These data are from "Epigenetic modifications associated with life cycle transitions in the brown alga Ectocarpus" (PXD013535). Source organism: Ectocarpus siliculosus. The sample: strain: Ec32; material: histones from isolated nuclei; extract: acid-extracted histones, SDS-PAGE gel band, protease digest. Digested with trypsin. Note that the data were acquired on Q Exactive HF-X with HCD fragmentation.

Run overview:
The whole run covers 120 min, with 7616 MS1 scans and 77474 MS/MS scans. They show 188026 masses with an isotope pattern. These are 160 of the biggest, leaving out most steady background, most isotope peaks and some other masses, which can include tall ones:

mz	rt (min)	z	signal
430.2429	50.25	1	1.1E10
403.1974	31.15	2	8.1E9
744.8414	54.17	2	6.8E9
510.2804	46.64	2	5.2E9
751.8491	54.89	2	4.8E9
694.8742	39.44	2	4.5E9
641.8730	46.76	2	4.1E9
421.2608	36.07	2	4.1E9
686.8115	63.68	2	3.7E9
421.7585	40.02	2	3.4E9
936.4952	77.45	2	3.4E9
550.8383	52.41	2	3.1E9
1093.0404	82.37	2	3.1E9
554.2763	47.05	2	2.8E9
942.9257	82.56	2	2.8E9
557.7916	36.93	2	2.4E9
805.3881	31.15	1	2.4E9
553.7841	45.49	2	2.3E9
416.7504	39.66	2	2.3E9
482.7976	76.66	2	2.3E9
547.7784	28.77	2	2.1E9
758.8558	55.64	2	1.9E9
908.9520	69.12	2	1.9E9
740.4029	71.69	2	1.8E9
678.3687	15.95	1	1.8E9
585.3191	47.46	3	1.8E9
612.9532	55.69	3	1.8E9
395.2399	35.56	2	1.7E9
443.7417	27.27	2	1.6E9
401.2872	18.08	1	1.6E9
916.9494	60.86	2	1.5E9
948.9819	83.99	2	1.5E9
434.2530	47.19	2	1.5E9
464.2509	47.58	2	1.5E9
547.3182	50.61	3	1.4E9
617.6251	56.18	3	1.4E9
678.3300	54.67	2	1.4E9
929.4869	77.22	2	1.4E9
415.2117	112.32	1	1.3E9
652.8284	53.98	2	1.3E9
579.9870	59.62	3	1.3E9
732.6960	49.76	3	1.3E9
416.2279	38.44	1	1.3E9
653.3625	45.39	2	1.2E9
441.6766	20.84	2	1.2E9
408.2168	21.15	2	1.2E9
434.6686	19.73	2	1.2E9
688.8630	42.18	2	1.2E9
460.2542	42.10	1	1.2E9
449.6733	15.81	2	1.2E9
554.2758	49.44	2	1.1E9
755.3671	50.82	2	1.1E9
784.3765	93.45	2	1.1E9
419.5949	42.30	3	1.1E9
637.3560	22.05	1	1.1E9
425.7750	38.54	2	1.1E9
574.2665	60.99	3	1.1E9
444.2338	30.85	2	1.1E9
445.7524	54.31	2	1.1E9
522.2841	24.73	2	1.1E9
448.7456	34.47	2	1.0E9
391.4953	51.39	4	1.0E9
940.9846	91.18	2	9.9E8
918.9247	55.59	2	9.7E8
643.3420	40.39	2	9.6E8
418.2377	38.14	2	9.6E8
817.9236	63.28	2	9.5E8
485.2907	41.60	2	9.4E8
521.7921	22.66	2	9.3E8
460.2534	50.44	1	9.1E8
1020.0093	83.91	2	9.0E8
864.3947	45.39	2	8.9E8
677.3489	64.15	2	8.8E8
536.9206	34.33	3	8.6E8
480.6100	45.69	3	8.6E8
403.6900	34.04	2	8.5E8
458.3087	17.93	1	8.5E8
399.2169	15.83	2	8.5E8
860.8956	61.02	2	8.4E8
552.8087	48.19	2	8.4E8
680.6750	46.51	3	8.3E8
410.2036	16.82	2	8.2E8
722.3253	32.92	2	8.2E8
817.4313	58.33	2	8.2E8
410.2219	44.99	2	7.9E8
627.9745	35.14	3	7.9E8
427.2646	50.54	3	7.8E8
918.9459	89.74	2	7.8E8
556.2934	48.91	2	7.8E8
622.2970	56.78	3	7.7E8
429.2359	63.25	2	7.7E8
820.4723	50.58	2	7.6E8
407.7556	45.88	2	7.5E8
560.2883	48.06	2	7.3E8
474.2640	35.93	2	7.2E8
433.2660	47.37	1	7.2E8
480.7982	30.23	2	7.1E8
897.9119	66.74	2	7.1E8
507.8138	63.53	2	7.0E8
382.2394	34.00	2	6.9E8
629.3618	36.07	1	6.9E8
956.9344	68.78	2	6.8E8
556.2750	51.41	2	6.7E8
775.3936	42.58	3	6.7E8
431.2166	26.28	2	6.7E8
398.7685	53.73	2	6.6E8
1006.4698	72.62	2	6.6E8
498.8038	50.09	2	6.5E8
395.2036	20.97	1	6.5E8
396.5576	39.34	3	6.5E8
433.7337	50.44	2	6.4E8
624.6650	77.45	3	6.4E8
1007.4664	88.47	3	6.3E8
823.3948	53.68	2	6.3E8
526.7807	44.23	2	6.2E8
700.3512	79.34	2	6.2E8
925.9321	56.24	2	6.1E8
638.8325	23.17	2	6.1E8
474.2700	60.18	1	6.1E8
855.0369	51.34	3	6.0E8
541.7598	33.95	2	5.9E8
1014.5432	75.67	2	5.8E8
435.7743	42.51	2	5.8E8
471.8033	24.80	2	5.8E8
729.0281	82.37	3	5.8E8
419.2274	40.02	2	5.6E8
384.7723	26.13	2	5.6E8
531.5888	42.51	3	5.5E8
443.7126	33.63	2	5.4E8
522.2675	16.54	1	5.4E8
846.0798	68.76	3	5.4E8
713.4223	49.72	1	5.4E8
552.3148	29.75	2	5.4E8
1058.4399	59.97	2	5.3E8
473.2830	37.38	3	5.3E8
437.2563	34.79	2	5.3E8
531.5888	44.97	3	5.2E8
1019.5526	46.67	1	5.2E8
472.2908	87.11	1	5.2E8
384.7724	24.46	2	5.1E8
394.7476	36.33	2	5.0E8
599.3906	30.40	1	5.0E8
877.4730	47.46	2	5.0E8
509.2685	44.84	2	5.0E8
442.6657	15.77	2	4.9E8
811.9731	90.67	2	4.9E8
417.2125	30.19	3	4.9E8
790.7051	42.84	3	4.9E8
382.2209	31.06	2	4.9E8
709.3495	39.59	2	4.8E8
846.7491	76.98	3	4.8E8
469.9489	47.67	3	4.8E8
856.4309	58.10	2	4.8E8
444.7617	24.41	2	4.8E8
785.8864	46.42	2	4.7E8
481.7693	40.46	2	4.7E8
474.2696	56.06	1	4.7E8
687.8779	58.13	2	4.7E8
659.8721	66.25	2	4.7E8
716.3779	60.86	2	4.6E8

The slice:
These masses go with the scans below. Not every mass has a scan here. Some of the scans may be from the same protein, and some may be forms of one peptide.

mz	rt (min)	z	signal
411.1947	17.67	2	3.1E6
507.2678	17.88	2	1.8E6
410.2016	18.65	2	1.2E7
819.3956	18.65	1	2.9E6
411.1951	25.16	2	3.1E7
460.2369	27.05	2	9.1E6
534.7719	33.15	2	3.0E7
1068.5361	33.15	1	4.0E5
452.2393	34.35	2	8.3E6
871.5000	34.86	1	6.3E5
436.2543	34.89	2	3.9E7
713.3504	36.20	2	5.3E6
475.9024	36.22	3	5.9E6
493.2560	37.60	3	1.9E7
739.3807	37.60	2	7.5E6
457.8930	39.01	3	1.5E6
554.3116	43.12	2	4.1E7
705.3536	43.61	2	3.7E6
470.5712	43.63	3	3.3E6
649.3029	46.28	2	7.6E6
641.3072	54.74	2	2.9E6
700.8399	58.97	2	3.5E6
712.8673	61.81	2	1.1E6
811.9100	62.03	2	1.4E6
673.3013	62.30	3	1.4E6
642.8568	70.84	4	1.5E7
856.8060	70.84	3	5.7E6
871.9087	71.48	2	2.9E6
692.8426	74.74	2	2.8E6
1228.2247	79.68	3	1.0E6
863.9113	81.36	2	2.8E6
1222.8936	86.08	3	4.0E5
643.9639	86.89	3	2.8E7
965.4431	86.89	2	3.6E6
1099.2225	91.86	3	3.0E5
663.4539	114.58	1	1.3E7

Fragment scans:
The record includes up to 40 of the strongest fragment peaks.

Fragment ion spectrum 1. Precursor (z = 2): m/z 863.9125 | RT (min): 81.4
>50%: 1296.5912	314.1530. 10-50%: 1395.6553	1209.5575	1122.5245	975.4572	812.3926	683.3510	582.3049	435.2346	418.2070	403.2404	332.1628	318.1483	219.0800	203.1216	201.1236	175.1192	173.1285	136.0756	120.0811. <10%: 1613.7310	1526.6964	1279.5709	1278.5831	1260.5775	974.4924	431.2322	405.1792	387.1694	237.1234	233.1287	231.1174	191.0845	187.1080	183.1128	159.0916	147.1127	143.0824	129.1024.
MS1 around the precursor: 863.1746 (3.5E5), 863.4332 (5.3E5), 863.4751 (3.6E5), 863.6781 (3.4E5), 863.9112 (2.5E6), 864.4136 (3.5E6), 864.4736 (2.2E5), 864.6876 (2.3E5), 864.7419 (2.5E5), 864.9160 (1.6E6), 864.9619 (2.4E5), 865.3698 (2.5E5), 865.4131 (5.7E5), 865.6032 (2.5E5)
Annotation:
175.12: y1
435.23: y3
582.30: y4
683.35: y5
812.39: y6
975.46: y7
1122.52: y8
1209.56: y9
1296.59: y10
1395.66: y11
1526.70: y12
1613.73: y13
201.12: b2
332.16: b3
431.23: b4
418.21: y3-NH3
1278.58: y10-H2O
1279.57: y10-NH3
183.11: b2-H2O
314.15: b3-H2O
173.13: a2
403.24: a4
187.11: internal VS
191.08: internal SM-CO
203.12: internal MV-CO
219.08: internal SM
231.12: internal MV
318.15: internal SMV
405.18: internal SMVS
120.08: immonium F
136.08: immonium Y
Top hit: ISMVSSFYETFPYR
How sure: confident, 99%
Not ruled out: none

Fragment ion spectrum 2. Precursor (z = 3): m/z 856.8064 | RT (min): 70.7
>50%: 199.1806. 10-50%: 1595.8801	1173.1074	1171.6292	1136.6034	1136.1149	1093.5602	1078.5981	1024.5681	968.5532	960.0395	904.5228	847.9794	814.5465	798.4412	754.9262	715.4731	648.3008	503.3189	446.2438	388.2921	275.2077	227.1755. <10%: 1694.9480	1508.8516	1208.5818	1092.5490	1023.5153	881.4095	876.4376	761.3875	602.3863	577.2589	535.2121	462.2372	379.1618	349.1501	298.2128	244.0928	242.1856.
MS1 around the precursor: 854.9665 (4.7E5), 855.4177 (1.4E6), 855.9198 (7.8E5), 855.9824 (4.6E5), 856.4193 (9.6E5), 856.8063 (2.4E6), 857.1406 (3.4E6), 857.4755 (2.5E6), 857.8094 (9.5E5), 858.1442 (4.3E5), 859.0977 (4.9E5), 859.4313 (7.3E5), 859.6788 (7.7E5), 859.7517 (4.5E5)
Annotation:
275.21: y2
388.29: y3
503.32: y4
602.39: y5
715.47: y6
814.55: y7
1508.85: y14
754.93: y14²⁺
1595.88: y15
798.44: y15²⁺
1694.95: y16
847.98: y16²⁺
904.52: y17²⁺
968.55: y18²⁺
1078.60: y20²⁺
1136.11: y21²⁺
1171.63: y22²⁺
227.18: b2
298.21: b3
761.39: b7
960.04: y18-NH3²⁺
199.18: a2
242.19: internal LK
244.09: internal ADG
349.15: internal GYQ
462.24: internal GYQL
Top hit: LIADGYQLVSGGTDNHLVLVDLKK
How sure: confident, 99%
Not ruled out: none

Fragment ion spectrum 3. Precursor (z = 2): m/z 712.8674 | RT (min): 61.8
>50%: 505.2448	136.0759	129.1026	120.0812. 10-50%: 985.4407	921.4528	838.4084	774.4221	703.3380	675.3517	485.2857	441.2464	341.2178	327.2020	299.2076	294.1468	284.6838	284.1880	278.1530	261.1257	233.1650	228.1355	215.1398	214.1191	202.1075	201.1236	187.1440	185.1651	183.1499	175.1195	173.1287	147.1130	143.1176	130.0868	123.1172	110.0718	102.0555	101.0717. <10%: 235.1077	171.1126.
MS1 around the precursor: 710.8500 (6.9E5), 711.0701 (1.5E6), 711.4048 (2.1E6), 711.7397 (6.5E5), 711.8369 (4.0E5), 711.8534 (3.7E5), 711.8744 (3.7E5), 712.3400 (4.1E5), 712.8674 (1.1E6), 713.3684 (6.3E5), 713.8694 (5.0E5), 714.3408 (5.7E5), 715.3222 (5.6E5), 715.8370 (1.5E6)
Annotation:
147.11: y1
294.15: y2
505.24: y4
675.35: y6
838.41: y7
985.44: y8
214.12: b3
327.20: b4
130.09: y1-NH3
441.25: y4-CH4SO
921.45: y8-CH4SO
129.10: a2
299.21: a4
228.14: internal GGL
341.22: internal GGLL
136.08: immonium Y
Top hit: VGGLLM[Oxidation]YGIPNM[Oxidation]K
How sure: confident, 99%
Not ruled out: none

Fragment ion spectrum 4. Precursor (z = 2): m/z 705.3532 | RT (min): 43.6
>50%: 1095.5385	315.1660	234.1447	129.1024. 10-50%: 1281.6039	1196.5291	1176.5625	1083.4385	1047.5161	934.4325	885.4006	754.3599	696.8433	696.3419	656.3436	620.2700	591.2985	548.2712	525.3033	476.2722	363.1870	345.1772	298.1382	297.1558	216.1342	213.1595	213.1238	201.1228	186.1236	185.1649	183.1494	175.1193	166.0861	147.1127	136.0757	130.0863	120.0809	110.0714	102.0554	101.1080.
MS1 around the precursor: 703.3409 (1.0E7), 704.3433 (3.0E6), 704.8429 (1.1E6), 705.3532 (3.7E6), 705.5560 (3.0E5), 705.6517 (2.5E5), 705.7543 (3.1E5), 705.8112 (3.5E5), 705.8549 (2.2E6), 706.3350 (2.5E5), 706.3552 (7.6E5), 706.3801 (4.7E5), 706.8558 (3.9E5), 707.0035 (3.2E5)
Annotation:
147.11: y1
234.14: y2
363.19: y3
476.27: y4
591.30: y5
754.36: y6
885.40: y7
1095.54: y9
548.27: y9²⁺
1281.60: y11
186.12: b2
315.17: b3
525.30: b5
656.34: b6
934.43: b8
1047.52: b9
1176.56: b10
129.10: y1-H2O
130.09: y1-NH3
216.13: y2-H2O
345.18: y3-H2O
297.16: b3-H2O
298.14: b3-NH3
101.11: a1
696.34: precursor-H2O²⁺
696.84: precursor-NH3²⁺
620.27: internal PIMYD
102.06: immonium E
136.08: immonium Y
Top hit: KGEPIMYDIESK
How sure: confident, 99%
Not ruled out: none

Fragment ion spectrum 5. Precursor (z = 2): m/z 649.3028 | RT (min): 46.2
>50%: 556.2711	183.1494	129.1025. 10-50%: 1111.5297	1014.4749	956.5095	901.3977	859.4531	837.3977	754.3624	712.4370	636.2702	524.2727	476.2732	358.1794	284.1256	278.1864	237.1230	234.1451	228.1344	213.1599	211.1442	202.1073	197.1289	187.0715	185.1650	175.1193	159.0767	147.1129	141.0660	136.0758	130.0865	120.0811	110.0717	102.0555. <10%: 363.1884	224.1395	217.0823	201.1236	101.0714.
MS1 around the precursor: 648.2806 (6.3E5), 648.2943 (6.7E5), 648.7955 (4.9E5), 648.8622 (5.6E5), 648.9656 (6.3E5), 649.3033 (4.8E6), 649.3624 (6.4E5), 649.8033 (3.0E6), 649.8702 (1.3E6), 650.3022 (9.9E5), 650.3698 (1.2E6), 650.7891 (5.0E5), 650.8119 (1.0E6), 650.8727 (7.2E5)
Against scan 4, the neutral mass is about 112.10 Da lighter. Shared peaks include scan 4's y1, y2, y3, y4 and y6.
Annotation:
147.11: y1
234.15: y2
363.19: y3
476.27: y4
754.36: y6
901.40: y7
1014.47: y8
1111.53: y9
556.27: y9²⁺
187.07: b2
284.13: b3
129.10: y1-H2O
130.09: y1-NH3
837.40: y7-CH4SO
524.27: y9-CH4SO²⁺
159.08: a2
183.15: internal PI-CO
211.14: internal PI
217.08: internal ES
358.18: internal PIM[Oxidation]
636.27: internal PIM[Oxidation]YD
102.06: immonium E
136.08: immonium Y
Top hit: GEPIM[Oxidation]YDIESK
How sure: confident, 99%
Not ruled out: none

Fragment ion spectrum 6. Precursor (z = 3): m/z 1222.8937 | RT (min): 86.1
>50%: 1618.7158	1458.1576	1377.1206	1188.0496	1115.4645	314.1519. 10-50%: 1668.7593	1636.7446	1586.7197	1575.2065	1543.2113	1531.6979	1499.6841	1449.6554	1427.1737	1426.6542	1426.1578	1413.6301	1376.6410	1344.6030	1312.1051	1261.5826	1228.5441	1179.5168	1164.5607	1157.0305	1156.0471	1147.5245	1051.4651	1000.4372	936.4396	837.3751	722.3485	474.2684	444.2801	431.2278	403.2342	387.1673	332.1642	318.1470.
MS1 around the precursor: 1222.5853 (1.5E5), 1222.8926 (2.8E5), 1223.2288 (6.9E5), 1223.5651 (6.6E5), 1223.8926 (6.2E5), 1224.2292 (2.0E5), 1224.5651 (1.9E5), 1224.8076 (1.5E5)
Annotation:
403.23: y4
474.27: y5
722.35: y7
837.38: y8
1000.44: y9
1115.46: y10
1228.54: y11
1413.63: y13
1188.05: y21²⁺
1261.58: y22²⁺
1312.11: y23²⁺
1376.64: y24²⁺
1458.16: y25²⁺
1531.70: y26²⁺
1575.21: y27²⁺
1618.72: y28²⁺
332.16: b3
431.23: b4
1156.05: b20²⁺
936.44: y9-CH4SO
1051.47: y10-CH4SO
1164.56: y11-CH4SO
1179.52: y21-NH3²⁺
1426.16: y25-CH4SO²⁺
1449.66: y25-NH3²⁺
1499.68: y26-CH4SO²⁺
1543.21: y27-CH4SO²⁺
1586.72: y28-CH4SO²⁺
314.15: b3-H2O
1147.52: b20-NH3²⁺
318.15: internal SMV
1426.65: y25-CH4SO²⁺ iso1
Top hit: ISMVSSFYETFPYRLDESTGQIDYDTM[Oxidation]AANAK
How sure: confident, 99%
Not ruled out: none

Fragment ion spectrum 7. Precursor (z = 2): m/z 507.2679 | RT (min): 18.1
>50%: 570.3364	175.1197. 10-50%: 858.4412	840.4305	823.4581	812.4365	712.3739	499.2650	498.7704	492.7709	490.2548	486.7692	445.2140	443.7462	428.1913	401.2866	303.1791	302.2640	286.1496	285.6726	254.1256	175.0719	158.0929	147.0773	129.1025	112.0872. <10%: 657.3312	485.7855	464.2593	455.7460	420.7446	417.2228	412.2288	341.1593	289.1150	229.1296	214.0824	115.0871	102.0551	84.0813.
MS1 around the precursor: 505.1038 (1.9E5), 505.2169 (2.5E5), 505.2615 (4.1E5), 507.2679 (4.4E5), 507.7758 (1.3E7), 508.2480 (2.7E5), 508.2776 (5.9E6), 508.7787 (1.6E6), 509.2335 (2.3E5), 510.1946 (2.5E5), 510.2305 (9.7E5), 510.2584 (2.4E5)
Annotation: nothing assigned
Top hit: unassigned
A peptide near this m/z would explain some peaks: SSGGRPAVGAR, charge 2, m/z 507.78; its peaks: b2 175.07, y1 175.12, b4 289.12, y3 303.18, b5 445.21, y6 570.34, b8 712.37, b10 840.43

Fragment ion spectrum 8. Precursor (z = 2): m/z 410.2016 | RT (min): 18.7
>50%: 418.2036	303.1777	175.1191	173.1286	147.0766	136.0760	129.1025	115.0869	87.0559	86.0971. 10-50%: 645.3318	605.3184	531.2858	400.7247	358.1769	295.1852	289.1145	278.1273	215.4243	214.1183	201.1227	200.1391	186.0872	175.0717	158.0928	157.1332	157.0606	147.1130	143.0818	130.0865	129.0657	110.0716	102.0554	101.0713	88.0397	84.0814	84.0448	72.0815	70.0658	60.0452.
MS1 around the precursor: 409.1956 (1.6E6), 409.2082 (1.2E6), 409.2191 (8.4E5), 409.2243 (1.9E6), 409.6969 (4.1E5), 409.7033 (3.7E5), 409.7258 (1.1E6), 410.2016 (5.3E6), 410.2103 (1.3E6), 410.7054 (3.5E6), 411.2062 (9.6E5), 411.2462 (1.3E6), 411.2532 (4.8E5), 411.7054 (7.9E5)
Annotation:
175.12: y1
303.18: y3
418.20: y4
531.29: y5
645.33: y6
175.07: b2
289.11: b3
158.09: y1-NH3
157.06: b2-H2O
60.05: a1
147.08: a2
101.07: internal GA-CO
129.07: internal GA
86.10: immonium L/I
87.06: immonium N
88.04: immonium D
Top hit: SSNIDGAR
How sure: confident, 99%
Not ruled out: none

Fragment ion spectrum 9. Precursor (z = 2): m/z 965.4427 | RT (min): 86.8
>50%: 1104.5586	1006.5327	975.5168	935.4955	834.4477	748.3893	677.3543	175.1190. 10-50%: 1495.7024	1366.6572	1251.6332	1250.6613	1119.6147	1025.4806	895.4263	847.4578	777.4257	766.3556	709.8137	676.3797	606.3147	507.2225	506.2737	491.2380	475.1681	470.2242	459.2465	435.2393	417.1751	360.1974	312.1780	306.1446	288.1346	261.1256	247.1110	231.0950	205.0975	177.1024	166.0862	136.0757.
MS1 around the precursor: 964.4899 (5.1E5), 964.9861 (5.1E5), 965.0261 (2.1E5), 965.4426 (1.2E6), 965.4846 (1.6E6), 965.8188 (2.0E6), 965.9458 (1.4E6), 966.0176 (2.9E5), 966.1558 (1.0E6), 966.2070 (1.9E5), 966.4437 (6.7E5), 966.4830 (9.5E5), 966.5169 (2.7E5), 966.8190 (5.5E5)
Annotation:
175.12: y1
312.18: y2
459.25: y3
606.31: y4
677.35: y5
748.39: y6
847.46: y7
975.52: y8
1104.56: y9
1251.63: y10
1366.66: y11
1495.70: y12
205.10: b2
306.14: b3
288.13: b3-H2O
417.18: b4-H2O
177.10: a2
475.17: internal TEED
Top hit: GFTEEDFEQVAAFFHR
How sure: confident, 99%
Not ruled out: none
Probable co-eluting peptide: VM[Oxidation]LM[Oxidation]PEDKPETDLIMIATGTGIAPYR, charge 3, m/z 965.48; its peaks: b2 247.11, b3 360.20, y4 506.27, y6 676.38, y7 777.43, y8 834.45, y9 935.50, y10 1006.53, y11 1119.61, y12 1250.66

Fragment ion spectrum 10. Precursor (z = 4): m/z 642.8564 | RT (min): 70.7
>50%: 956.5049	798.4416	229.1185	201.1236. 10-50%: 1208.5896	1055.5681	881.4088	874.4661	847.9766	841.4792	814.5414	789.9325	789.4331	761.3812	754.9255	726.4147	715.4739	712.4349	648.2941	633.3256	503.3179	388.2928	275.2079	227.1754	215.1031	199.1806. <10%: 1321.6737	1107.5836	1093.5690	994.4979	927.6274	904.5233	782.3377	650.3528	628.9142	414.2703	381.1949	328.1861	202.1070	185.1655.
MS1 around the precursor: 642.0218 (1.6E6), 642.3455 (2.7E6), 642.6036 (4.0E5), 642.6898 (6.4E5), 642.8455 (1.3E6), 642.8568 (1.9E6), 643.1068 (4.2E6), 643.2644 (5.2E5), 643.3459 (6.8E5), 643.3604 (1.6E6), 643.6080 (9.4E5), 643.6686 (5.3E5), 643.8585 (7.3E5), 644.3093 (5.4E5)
The same neutral mass as scan 2, at another charge and at about the same time. The peaks in common include that scan's y3, y4, y6, y7, y14²⁺, y15²⁺, y16²⁺ and y17²⁺.
Annotation:
275.21: y2
388.29: y3
503.32: y4
715.47: y6
814.54: y7
927.63: y8
726.41: y13²⁺
754.93: y14²⁺
798.44: y15²⁺
847.98: y16²⁺
904.52: y17²⁺
227.18: b2
633.33: b6
761.38: b7
874.47: b8
789.43: y15-H2O²⁺
789.93: y15-NH3²⁺
956.50: b9-NH3
199.18: a2
201.12: internal DL-CO
215.10: internal VD
229.12: internal DL
328.19: internal LVD
Top hit: LIADGYQLVSGGTDNHLVLVDLKK
How sure: confident, 99%
Not ruled out: none

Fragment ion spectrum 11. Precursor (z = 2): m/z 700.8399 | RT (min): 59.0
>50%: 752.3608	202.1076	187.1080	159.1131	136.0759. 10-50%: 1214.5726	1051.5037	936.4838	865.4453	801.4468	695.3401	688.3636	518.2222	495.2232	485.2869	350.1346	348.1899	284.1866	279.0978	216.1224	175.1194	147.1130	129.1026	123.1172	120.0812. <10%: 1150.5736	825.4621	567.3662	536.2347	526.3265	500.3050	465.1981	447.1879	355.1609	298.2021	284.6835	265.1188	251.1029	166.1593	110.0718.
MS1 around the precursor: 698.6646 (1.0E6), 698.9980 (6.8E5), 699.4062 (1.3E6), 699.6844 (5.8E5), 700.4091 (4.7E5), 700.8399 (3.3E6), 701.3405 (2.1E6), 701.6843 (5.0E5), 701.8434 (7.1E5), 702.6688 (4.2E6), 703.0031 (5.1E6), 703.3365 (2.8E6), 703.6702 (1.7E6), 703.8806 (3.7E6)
Annotation:
147.11: y1
348.19: y3
495.22: y4
695.34: y6
752.36: y7
865.45: y8
936.48: y9
1051.50: y10
1214.57: y11
187.11: b2
465.20: b4
536.23: b5
129.10: y1-H2O
688.36: y7-CH4SO
801.45: y8-CH4SO
1150.57: y11-CH4SO
447.19: b4-H2O
518.22: b5-H2O
159.11: a2
251.10: internal YD-CO
279.10: internal YD
350.13: internal YDA
136.08: immonium Y
Top hit: SVYDALGSIM[Oxidation]SNK
How sure: confident, 99%
Not ruled out: none

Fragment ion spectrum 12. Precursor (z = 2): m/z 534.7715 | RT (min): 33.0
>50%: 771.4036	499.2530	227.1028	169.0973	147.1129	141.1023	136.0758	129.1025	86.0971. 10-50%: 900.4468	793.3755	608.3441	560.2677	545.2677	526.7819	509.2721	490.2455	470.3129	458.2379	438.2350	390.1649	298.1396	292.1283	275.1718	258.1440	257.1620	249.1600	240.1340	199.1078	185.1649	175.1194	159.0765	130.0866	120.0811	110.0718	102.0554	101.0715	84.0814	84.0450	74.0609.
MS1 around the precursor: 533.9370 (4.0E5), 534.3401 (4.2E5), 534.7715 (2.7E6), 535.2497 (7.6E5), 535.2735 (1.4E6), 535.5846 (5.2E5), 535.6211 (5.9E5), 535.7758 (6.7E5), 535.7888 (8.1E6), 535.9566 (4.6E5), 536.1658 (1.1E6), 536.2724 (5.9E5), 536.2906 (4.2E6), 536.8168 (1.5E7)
Annotation:
147.11: y1
275.17: y2
438.24: y3
509.27: y4
608.34: y5
771.40: y6
900.45: y7
499.25: y8²⁺
169.10: b2
298.14: b3
560.27: b5
129.10: y1-H2O
130.09: y1-NH3
257.16: y2-H2O
258.14: y2-NH3
490.25: y8-H2O²⁺
141.10: a2
199.11: internal PE-CO
227.10: internal PE
292.13: internal YQ
390.16: internal PEY
84.05: immonium E-H2O
84.08: immonium K-NH3
101.07: immonium Q
102.06: immonium E
136.08: immonium Y
Top hit: APEYVAYQK
How sure: confident, 99%
Not ruled out: none

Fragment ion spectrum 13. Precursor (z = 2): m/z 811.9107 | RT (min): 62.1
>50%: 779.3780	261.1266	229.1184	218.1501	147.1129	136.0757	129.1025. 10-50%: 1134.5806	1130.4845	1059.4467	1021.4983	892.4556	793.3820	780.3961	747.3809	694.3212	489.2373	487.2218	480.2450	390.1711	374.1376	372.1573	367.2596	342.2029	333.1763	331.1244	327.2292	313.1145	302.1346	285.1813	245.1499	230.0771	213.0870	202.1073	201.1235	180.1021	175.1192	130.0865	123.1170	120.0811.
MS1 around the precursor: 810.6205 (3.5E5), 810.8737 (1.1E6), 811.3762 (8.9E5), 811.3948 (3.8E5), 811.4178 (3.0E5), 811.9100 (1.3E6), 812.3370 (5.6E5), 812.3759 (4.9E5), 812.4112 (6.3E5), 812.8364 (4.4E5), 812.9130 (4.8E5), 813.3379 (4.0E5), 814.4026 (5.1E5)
Annotation:
147.11: y1
694.32: y6
793.38: y7
892.46: y8
1021.50: y9
1134.58: y10
229.12: b2
342.20: b3
489.24: b4
129.10: y1-H2O
130.09: y1-NH3
201.12: a2
372.16: internal ELM[Oxidation]-H2O
390.17: internal ELM[Oxidation]
Top hit: VELM[Oxidation]LEVVNM[Oxidation]ATNK
How sure: confident, 99%
Not ruled out: none

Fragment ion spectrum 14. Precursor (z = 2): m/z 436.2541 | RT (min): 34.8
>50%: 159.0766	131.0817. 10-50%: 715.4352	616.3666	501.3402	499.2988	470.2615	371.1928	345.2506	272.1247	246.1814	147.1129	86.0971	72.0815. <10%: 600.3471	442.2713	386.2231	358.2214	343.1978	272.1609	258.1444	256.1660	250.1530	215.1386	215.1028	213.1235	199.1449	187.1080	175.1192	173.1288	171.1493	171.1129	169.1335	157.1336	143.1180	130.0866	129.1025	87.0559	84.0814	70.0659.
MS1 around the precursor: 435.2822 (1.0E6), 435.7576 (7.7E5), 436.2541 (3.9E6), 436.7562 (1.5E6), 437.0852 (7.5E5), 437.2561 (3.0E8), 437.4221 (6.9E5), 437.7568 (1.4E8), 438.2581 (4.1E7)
Annotation:
175.12: y1
499.30: y5
250.15: y5²⁺
600.35: y6
159.08: b2
272.16: b3
470.26: b5
131.08: a2
143.12: internal GI-CO
171.11: internal GI
215.14: internal LT
70.07: immonium P
86.10: immonium L/I
Top hit: SALTPGGIR
How sure: fairly confident, 95%
Not ruled out: none

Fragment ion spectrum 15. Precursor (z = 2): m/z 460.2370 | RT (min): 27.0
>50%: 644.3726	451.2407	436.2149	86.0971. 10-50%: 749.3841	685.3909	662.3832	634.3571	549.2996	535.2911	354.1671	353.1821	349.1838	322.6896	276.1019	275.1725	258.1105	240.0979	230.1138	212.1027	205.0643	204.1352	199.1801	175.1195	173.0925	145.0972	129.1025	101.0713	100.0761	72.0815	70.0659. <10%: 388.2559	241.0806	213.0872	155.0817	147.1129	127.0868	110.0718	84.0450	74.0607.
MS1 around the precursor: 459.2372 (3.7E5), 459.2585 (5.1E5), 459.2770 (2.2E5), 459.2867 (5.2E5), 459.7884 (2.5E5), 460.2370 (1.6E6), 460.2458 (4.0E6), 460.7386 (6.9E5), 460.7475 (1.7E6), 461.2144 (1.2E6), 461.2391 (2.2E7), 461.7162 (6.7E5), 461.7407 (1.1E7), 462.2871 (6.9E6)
Annotation:
175.12: y1
644.37: y6
322.69: y6²⁺
205.06: b2
276.10: b3
212.10: b3-CH4SO
70.07: immonium P
74.06: immonium T
86.10: immonium L/I
Top hit: M[Oxidation]GAPALTSR
How sure: fairly confident, 90%
Not ruled out: none

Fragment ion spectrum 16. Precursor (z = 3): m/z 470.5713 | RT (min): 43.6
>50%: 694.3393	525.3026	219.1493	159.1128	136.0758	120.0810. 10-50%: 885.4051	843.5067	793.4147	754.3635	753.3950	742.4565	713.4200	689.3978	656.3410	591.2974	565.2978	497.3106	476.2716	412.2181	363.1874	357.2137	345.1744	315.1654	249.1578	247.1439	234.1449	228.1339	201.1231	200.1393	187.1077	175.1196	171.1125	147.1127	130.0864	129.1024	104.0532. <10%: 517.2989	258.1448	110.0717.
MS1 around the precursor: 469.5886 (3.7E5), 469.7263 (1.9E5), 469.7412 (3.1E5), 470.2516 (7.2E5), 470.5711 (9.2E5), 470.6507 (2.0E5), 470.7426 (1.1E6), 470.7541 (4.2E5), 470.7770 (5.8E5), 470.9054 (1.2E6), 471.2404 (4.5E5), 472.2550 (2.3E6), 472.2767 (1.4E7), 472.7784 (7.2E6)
The same neutral mass as scan 4, in a different charge state and at about the same time. The peaks in common include scan 4's b6, y1, y2, y3, y4, y5, y6 and y7.
Annotation:
147.11: y1
234.14: y2
363.19: y3
476.27: y4
591.30: y5
754.36: y6
885.41: y7
315.17: b3
412.22: b4
525.30: b5
656.34: b6
129.10: y1-H2O
130.09: y1-NH3
345.17: y3-H2O
497.31: a5
104.05: immonium M
136.08: immonium Y
Top hit: KGEPIMYDIESK
How sure: confident, 99%
Not ruled out: none

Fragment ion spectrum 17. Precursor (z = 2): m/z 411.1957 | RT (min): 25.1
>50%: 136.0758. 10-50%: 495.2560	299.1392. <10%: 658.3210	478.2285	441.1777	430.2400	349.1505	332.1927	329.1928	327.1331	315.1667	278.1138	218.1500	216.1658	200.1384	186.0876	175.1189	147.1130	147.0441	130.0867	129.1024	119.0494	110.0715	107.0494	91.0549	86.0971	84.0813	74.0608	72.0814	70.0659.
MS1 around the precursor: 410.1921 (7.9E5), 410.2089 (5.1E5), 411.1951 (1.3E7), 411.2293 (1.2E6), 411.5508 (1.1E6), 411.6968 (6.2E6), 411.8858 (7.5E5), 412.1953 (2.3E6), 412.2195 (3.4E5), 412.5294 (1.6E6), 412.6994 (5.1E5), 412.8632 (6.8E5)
Annotation: nothing assigned
Top hit: not identified

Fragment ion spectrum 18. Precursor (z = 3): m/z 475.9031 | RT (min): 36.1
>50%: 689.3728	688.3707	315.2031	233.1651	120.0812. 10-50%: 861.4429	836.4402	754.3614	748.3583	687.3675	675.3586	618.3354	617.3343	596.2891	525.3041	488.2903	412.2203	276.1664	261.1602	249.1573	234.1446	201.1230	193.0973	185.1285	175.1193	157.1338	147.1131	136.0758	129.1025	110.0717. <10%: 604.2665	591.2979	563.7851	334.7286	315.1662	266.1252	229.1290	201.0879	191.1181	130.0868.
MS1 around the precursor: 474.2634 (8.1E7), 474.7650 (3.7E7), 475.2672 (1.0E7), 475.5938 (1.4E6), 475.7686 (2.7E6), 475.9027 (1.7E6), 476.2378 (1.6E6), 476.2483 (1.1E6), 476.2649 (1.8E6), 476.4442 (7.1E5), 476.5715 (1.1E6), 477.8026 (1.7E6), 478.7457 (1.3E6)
Relative to scan 16, this peptide measures about 16.00 Da heavier. Shared peaks include that scan's b3, b4, b5, y1, y2, y5 and y6.
Annotation:
147.11: y1
234.14: y2
591.30: y5
754.36: y6
315.17: b3
412.22: b4
525.30: b5
129.10: y1-H2O
130.09: y1-NH3
136.08: immonium Y
Top hit: KGEPIM[Oxidation]YDIESK
How sure: confident, 99%
Not ruled out: none

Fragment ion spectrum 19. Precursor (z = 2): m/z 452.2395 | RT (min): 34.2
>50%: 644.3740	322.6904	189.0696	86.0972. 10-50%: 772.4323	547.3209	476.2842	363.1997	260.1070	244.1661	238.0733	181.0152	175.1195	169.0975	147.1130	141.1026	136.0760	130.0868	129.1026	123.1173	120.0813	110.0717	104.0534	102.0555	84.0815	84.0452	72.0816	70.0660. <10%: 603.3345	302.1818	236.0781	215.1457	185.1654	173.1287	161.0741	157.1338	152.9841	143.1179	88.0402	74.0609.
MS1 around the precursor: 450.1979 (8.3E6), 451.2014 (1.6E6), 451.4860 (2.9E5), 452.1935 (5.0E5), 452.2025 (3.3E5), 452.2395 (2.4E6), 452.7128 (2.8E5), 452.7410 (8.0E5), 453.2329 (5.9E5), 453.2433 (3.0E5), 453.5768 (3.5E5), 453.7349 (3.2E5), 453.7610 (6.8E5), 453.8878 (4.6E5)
Compared with scan 15, the neutral mass is about 16.00 Da lighter. Shared peaks include scan 15's y1, y6 and y6²⁺. Moved by the same mass: scan 15's b2 to 189.07, b3 to 260.11.
Annotation:
175.12: y1
363.20: y3
476.28: y4
547.32: y5
644.37: y6
322.69: y6²⁺
772.43: y8
189.07: b2
260.11: b3
161.07: a2
141.10: internal AP-CO
169.10: internal AP
70.07: immonium P
74.06: immonium T
86.10: immonium L/I
104.05: immonium M
Top hit: MGAPALTSR
How sure: confident, 99%
Not ruled out: none

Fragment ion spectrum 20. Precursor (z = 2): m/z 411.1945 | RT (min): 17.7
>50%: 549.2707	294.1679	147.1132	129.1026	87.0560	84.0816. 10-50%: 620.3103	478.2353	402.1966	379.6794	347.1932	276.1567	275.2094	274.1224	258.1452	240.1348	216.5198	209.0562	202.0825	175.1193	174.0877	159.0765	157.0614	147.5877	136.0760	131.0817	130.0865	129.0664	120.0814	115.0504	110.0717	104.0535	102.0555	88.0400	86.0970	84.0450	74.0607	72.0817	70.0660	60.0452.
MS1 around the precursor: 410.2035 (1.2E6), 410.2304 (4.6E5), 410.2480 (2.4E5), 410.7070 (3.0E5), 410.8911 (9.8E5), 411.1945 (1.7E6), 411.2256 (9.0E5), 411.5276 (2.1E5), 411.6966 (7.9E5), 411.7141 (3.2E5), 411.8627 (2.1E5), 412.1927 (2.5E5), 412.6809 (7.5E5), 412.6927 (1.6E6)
Annotation:
147.11: y1
276.16: y2
347.19: y3
478.24: y4
549.27: y5
620.31: y6
202.08: b2
129.10: y1-H2O
130.09: y1-NH3
258.15: y2-H2O
87.06: a1
174.09: a2
274.12: internal AAM
60.05: immonium S
84.05: immonium E-H2O
84.08: immonium K-NH3
102.06: immonium E
104.05: immonium M
Top hit: NSAAMAEK
How sure: confident, 99%
Not ruled out: none

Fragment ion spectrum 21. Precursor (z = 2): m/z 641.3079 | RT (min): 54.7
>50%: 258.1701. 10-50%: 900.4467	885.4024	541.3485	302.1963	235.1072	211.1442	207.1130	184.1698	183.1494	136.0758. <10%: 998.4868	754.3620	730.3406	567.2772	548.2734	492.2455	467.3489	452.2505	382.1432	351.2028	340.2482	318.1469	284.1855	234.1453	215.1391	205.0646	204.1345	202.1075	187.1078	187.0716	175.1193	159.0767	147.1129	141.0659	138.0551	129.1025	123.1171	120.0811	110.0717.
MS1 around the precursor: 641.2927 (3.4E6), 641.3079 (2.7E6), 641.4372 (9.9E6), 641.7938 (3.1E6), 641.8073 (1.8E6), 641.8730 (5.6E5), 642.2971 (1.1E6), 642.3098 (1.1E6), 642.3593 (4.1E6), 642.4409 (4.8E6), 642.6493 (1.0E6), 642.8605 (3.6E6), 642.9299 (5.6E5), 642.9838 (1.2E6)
Compared with scan 5, the neutral mass is about 15.99 Da lighter. Recurring here: scan 5's b2, y1, y2 and y6. Shifted by that mass, divided by the ion's charge: scan 5's y7 to 885.40, y8 to 998.49, y9²⁺ to 548.27.
Annotation:
147.11: y1
234.15: y2
754.36: y6
885.40: y7
998.49: y8
548.27: y9²⁺
187.07: b2
129.10: y1-H2O
159.08: a2
136.08: immonium Y
Top hit: GEPIMYDIESK
How sure: confident, 99%
Not ruled out: none
Probable co-eluting peptide: YAM[Oxidation]GLYDTFGK, charge 2, m/z 641.29; its peaks: y2 204.13, b2 235.11, y3 351.20, b3 382.14, y4 452.25, y5 567.28, y6 730.34, y8 900.45

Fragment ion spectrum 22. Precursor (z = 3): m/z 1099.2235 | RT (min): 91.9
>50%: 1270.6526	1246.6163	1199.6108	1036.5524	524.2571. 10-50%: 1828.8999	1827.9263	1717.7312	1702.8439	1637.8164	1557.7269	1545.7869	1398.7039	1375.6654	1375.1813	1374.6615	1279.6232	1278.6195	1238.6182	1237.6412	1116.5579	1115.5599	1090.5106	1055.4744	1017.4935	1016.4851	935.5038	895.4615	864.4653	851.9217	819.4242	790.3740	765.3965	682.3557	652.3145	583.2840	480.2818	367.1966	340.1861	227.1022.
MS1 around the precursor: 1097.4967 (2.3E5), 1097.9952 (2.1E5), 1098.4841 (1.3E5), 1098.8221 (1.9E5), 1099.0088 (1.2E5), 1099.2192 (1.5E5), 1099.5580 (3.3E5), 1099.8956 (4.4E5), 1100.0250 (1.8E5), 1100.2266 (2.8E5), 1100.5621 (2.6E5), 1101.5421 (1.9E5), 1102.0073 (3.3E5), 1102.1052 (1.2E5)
Annotation:
524.26: y4
652.31: y5
765.40: y6
864.47: y7
935.50: y8
1036.55: y9
1199.61: y10
1270.65: y11
1398.70: y12
1545.79: y13
1827.93: y16
227.10: b2
340.19: b3
583.28: b5
682.36: b6
895.46: b8
1237.64: b11
Top hit: PELWGVNVQTLSGSPANFQAYTAVLQPHDR
How sure: confident, 99%
Not ruled out: none

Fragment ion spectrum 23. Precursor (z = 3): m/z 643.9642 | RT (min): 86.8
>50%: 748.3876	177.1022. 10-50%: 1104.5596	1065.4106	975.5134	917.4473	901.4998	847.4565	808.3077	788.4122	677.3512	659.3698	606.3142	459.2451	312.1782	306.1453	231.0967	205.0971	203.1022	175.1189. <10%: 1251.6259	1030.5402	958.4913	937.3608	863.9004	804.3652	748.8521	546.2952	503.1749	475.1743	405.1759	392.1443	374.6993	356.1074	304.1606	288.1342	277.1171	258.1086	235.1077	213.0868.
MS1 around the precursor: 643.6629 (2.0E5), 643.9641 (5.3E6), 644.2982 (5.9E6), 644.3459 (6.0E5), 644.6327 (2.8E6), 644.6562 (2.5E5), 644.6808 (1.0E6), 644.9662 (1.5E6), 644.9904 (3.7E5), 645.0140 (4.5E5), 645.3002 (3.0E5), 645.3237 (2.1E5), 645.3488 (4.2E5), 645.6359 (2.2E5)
The same neutral mass as scan 9, at another charge and at about the same time. Recurring here: scan 9's y3, y4, y5, y6, y7, y8, y9 and y10.
Annotation:
175.12: y1
312.18: y2
459.25: y3
606.31: y4
677.35: y5
748.39: y6
374.70: y6²⁺
847.46: y7
975.51: y8
1104.56: y9
1251.63: y10
205.10: b2
306.15: b3
958.49: y8-NH3
804.37: y13-NH3²⁺
288.13: b3-H2O
808.31: b7-H2O
937.36: b8-H2O
1065.41: b9-H2O
177.10: a2
203.10: internal TE-CO
213.09: internal TE-H2O
231.10: internal TE
258.11: internal EQ
277.12: internal FE
392.14: internal EDF
405.18: internal FEQ
Top hit: GFTEEDFEQVAAFFHR
How sure: confident, 99%
Not ruled out: none
Probable co-eluting peptide: IAGRFENEILEILEER, charge 3, m/z 644.35; its peaks: y2 304.16, y5 659.37, y6 788.41, y7 901.50, b8 917.45

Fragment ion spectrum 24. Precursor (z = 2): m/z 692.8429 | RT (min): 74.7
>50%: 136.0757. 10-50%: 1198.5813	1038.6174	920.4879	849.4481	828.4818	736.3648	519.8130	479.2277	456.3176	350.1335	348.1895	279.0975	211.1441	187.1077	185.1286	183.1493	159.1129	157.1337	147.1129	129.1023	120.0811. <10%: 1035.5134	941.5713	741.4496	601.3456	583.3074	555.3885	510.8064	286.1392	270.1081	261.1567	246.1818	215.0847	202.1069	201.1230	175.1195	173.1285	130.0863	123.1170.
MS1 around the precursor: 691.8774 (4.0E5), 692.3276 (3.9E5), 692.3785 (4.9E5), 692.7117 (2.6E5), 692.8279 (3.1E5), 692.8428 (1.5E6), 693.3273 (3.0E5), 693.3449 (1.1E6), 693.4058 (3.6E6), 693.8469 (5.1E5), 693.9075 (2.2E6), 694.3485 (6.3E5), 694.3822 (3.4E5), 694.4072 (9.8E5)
Against scan 11, this peptide measures about 15.99 Da lighter. Shared peaks include that scan's b2, y1 and y3. Shifted by that mass: that scan's y4 to 479.23, y7 to 736.36, y8 to 849.45, y9 to 920.49, y10 to 1035.51.
Annotation:
147.11: y1
261.16: y2
348.19: y3
479.23: y4
736.36: y7
849.45: y8
920.49: y9
1035.51: y10
1198.58: y11
187.11: b2
129.10: y1-H2O
130.09: y1-NH3
159.11: a2
173.13: internal SI-CO
201.12: internal SI
279.10: internal YD
350.13: internal YDA
136.08: immonium Y
Top hit: SVYDALGSIMSNK
How sure: confident, 99%
Not ruled out: none
Probable co-eluting peptide: ALYPLSADVPIVK, charge 2, m/z 693.41; its peaks: b2 185.13, y2 246.18, y4 456.32, y5 555.39, y7 741.45, y8 828.48, y9 941.57, y10 1038.62

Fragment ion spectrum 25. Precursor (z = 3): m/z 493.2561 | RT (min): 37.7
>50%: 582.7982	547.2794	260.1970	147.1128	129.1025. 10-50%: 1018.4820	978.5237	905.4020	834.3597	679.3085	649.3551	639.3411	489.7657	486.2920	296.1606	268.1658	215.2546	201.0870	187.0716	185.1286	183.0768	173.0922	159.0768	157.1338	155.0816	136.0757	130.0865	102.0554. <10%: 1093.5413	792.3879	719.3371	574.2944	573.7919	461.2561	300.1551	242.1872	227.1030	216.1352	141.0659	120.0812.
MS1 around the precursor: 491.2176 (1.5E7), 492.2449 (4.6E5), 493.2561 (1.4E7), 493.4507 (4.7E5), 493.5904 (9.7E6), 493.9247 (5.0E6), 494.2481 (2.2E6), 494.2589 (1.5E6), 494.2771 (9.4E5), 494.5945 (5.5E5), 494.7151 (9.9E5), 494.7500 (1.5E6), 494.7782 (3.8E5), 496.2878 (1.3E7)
Annotation:
147.11: y1
260.20: y2
486.29: y4
649.36: y5
461.26: y8²⁺
978.52: y9
489.77: y9²⁺
547.28: y10²⁺
582.80: y11²⁺
639.34: y12²⁺
201.09: b2
129.10: y1-H2O
130.09: y1-NH3
242.19: y2-H2O
573.79: y11-H2O²⁺
183.08: b2-H2O
296.16: b3-H2O
102.06: a1
173.09: a2
157.13: internal AL-CO
159.08: internal AD-CO
185.13: internal AL
187.07: internal AD
216.14: internal SK
227.10: internal PE
300.16: internal LAD
136.08: immonium Y
574.29: y11-H2O²⁺ iso1
Top hit: EALADGGSKYPEIK
How sure: confident, 99%
Not ruled out: none

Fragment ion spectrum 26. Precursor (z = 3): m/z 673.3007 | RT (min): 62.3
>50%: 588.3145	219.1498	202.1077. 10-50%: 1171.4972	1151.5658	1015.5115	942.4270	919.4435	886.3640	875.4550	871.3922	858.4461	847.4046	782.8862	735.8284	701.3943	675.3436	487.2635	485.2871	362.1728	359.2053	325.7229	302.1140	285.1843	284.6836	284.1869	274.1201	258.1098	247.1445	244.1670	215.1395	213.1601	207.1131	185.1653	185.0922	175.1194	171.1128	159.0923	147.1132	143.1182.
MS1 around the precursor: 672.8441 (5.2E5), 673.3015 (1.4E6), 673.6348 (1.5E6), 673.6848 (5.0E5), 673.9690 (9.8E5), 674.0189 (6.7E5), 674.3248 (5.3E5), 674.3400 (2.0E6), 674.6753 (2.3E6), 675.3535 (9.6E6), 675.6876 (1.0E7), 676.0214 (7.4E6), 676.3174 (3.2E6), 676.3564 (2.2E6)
Annotation:
175.12: y1
871.39: y7
942.43: y8
1171.50: y10
735.83: y13²⁺
247.14: b2
362.17: b3
847.40: b7
219.15: a2
159.09: immonium W
Top hit: VFDWGEINDASHDEVER
How sure: fairly confident, 90%
Not ruled out: none

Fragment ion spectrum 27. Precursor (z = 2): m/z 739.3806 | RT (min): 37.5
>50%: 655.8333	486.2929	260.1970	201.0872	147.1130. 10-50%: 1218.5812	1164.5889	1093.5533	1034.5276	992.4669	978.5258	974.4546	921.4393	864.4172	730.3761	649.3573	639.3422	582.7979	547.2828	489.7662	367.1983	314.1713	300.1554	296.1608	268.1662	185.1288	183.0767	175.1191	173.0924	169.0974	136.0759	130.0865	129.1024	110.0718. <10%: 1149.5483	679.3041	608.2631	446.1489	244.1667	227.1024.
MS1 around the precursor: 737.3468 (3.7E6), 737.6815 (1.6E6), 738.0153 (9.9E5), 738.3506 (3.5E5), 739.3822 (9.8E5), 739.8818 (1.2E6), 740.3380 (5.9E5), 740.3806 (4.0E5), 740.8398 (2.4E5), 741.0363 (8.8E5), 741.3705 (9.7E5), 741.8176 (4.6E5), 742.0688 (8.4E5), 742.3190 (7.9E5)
The same neutral mass as scan 25, at another charge and at about the same time. The peaks in common include scan 25's y2, y4, y5, y9, y9²⁺, y10²⁺, y11²⁺ and y12²⁺.
Annotation:
147.11: y1
260.20: y2
486.29: y4
649.36: y5
978.53: y9
489.77: y9²⁺
1093.55: y10
547.28: y10²⁺
1164.59: y11
582.80: y11²⁺
639.34: y12²⁺
201.09: b2
314.17: b3
992.47: b10
129.10: y1-H2O
130.09: y1-NH3
183.08: b2-H2O
296.16: b3-H2O
367.20: b4-H2O
974.45: b10-H2O
173.09: a2
730.38: precursor-H2O²⁺
185.13: internal AL
227.10: internal PE
300.16: internal LAD
136.08: immonium Y
Top hit: EALADGGSKYPEIK
How sure: confident, 99%
Not ruled out: none

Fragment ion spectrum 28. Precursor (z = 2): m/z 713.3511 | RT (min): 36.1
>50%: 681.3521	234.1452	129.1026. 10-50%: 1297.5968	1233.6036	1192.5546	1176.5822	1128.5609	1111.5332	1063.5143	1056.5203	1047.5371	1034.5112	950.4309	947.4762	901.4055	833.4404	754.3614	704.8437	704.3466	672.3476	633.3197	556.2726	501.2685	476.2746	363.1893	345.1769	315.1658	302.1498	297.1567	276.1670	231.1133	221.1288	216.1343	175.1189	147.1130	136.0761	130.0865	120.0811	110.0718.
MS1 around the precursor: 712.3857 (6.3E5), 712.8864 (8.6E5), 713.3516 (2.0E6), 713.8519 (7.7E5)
Same neutral mass as scan 18, at another charge and at about the same time. Shared peaks include scan 18's b3, y1, y2 and y6.
Annotation:
147.11: y1
234.15: y2
363.19: y3
476.27: y4
754.36: y6
901.41: y7
1111.53: y9
556.27: y9²⁺
1297.60: y11
315.17: b3
672.35: b6
950.43: b8
1063.51: b9
1192.55: b10
129.10: y1-H2O
130.09: y1-NH3
216.13: y2-H2O
345.18: y3-H2O
1047.54: y9-CH4SO
1176.58: y10-CH4SO
1233.60: y11-CH4SO
297.16: b3-H2O
1128.56: b10-CH4SO
681.35: precursor-CH4SO²⁺
704.35: precursor-H2O²⁺
704.84: precursor-NH3²⁺
136.08: immonium Y
Top hit: KGEPIM[Oxidation]YDIESK
How sure: confident, 99%
Not ruled out: none

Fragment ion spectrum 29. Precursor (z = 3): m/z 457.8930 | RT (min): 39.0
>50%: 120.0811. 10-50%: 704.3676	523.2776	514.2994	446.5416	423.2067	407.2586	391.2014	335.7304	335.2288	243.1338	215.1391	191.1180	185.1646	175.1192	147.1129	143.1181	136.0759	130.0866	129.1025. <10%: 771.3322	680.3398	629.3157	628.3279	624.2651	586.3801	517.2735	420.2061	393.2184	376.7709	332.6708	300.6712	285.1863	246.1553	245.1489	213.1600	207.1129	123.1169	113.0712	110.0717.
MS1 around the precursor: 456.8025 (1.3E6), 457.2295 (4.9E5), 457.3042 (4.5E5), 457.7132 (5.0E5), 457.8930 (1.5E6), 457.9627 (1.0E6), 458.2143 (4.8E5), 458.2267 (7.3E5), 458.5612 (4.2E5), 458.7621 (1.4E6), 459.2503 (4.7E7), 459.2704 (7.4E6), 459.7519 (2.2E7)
Annotation:
175.12: y1
514.30: y4
393.22: y6²⁺
523.28: y8²⁺
136.08: immonium Y
Top hit: NPDPYRDPLER
How sure: confident, 99%
Not ruled out: none

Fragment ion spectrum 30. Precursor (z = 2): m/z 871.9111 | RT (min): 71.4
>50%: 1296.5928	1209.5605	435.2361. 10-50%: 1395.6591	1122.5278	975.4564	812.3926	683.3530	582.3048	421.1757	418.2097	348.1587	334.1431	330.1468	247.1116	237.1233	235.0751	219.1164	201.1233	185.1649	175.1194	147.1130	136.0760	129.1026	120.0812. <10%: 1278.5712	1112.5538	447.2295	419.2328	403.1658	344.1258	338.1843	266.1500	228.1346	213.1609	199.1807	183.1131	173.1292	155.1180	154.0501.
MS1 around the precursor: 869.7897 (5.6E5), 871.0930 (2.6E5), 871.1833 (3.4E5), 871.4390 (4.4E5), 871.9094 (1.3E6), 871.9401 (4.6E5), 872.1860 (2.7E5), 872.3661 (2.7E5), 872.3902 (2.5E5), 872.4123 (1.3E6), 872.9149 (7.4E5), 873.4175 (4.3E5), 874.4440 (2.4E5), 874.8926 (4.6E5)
Relative to scan 1, the neutral mass is about 16.00 Da heavier. The peaks in common include that scan's y4, y5, y6, y7, y8, y9, y10 and y11. Moved by the same mass: scan 1's b3 to 348.16, b4 to 447.23.
Annotation:
175.12: y1
338.18: y2
435.24: y3
582.30: y4
683.35: y5
812.39: y6
975.46: y7
1122.53: y8
1209.56: y9
1296.59: y10
1395.66: y11
201.12: b2
348.16: b3
447.23: b4
418.21: y3-NH3
1278.57: y10-H2O
183.11: b2-H2O
330.15: b3-H2O
173.13: a2
419.23: a4
219.12: internal M[Oxidation]V-CO
235.08: internal SM[Oxidation]
247.11: internal M[Oxidation]V
334.14: internal SM[Oxidation]V
421.18: internal SM[Oxidation]VS
120.08: immonium F
136.08: immonium Y
Top hit: ISM[Oxidation]VSSFYETFPYR
How sure: confident, 99%
Not ruled out: none

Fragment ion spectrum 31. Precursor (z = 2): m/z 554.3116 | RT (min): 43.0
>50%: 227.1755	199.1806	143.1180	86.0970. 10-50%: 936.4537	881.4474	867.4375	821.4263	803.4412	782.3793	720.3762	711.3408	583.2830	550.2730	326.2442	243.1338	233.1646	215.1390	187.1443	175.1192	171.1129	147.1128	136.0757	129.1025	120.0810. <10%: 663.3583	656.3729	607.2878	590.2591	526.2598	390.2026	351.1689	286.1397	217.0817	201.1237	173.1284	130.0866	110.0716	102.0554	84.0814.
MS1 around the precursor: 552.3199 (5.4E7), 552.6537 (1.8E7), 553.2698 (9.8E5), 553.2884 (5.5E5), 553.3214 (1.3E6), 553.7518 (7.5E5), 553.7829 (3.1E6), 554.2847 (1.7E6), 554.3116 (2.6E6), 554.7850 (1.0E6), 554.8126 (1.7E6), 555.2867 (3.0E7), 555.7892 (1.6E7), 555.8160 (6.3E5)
Annotation:
175.12: y1
583.28: y5
711.34: y7
782.38: y8
881.45: y9
227.18: b2
326.24: b3
199.18: a2
143.12: internal VA-CO
171.11: internal VA
86.10: immonium L/I
136.08: immonium Y
Top hit: LIVAGASAYSR
How sure: confident, 99%
Not ruled out: none
Probable co-eluting peptide: LEFIQQGM[Oxidation]K, charge 2, m/z 555.29; its peaks: y1 147.11, b2 243.13, y3 351.17, b3 390.20, y5 607.29, y6 720.38, y7 867.44

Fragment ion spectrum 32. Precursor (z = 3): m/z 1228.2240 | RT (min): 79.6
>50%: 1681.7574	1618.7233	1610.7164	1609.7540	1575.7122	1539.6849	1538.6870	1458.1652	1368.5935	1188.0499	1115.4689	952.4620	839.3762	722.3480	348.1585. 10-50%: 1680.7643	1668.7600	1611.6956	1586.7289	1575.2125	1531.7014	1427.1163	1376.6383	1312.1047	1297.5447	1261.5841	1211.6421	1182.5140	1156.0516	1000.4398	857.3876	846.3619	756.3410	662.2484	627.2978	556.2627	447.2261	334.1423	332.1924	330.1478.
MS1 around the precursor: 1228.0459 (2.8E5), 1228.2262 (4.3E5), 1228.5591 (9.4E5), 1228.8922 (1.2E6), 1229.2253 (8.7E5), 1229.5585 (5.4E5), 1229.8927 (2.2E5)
Compared with scan 6, this peptide measures about 15.99 Da heavier. Recurring here: that scan's y10, y21²⁺, y22²⁺, y23²⁺, y24²⁺, y25²⁺, y27²⁺ and y28²⁺. Moved by the same mass: scan 6's b3 to 348.16, b4 to 447.23.
Annotation:
332.19: y3
722.35: y7
1000.44: y9
1115.47: y10
1188.05: y21²⁺
1261.58: y22²⁺
1312.10: y23²⁺
1376.64: y24²⁺
1458.17: y25²⁺
1575.21: y27²⁺
1618.72: y28²⁺
348.16: b3
447.23: b4
1531.70: b26²⁺
1156.05: y21-CH4SO²⁺
1586.73: y28-CH4SO²⁺
330.15: b3-H2O
334.14: internal SM[Oxidation]V
1575.71: y27²⁺ iso1
Top hit: ISM[Oxidation]VSSFYETFPYRLDESTGQIDYDTM[Oxidation]AANAK
How sure: fairly confident, 90%
Not ruled out: none

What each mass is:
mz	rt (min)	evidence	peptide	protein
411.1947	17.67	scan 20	NSAAMAEK	SHMT2
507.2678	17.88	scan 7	no label	-
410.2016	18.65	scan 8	SSNIDGAR	SHMT2
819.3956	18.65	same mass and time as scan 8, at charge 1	SSNIDGAR	SHMT2
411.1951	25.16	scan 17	no label	-
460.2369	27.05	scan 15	M[Oxidation]GAPALTSR	SHMT2
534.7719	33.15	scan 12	APEYVAYQK	SHMT2
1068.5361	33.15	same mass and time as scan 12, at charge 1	APEYVAYQK	SHMT2
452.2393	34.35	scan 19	MGAPALTSR	SHMT2
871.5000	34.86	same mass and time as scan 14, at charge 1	SALTPGGIR	SHMT2
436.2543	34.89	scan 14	SALTPGGIR	SHMT2
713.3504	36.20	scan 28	KGEPIM[Oxidation]YDIESK	SHMT2
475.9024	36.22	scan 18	KGEPIM[Oxidation]YDIESK	SHMT2
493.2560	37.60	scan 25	EALADGGSKYPEIK	SHMT2
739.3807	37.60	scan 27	EALADGGSKYPEIK	SHMT2
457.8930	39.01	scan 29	NPDPYRDPLER	GOGAT
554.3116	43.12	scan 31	LIVAGASAYSR	SHMT2
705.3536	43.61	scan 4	KGEPIMYDIESK	SHMT2
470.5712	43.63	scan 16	KGEPIMYDIESK	SHMT2
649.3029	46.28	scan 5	GEPIM[Oxidation]YDIESK	SHMT2
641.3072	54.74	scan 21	GEPIMYDIESK	SHMT2
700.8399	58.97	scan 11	SVYDALGSIM[Oxidation]SNK	SHMT2
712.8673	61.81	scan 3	VGGLLM[Oxidation]YGIPNM[Oxidation]K	GOGAT
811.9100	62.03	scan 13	VELM[Oxidation]LEVVNM[Oxidation]ATNK	SHMT2
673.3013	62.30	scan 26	VFDWGEINDASHDEVER	GOGAT
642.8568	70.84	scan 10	LIADGYQLVSGGTDNHLVLVDLKK	SHMT2
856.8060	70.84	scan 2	LIADGYQLVSGGTDNHLVLVDLKK	SHMT2
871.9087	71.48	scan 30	ISM[Oxidation]VSSFYETFPYR	SHMT2
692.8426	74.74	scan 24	SVYDALGSIMSNK	SHMT2
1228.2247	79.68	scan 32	ISM[Oxidation]VSSFYETFPYRLDESTGQIDYDTM[Oxidation]AANAK	SHMT2
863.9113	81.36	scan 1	ISMVSSFYETFPYR	SHMT2
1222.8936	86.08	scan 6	ISMVSSFYETFPYRLDESTGQIDYDTM[Oxidation]AANAK	SHMT2
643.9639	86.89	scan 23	GFTEEDFEQVAAFFHR	SHMT2
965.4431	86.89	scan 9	GFTEEDFEQVAAFFHR	SHMT2
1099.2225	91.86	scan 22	PELWGVNVQTLSGSPANFQAYTAVLQPHDR	SHMT2
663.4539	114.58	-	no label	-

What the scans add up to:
- Scans 1, 2, 4, 5, 6, 8, 9, 10, 11, 12, 13, 14, 15, 16, 18, 19, 20, 21, 22, 23, 24, 25, 27, 28, 30, 31 and 32: 16 peptides of Serine hydroxymethyltransferase (SHMT2, D8LUA3). These scans cover residues 63-75, 111-140, 163-194, 200-210, 282-293, 323-331, 336-389, 397-430 and 450-463 of its 491 residues.
- Scans 3, 26 and 29: 3 peptides of Glutamate synthase (NADH/NADPH-dependent) (GOGAT, D7FVE7). These scans cover residues 73-100 and 241-253 of its 559 residues.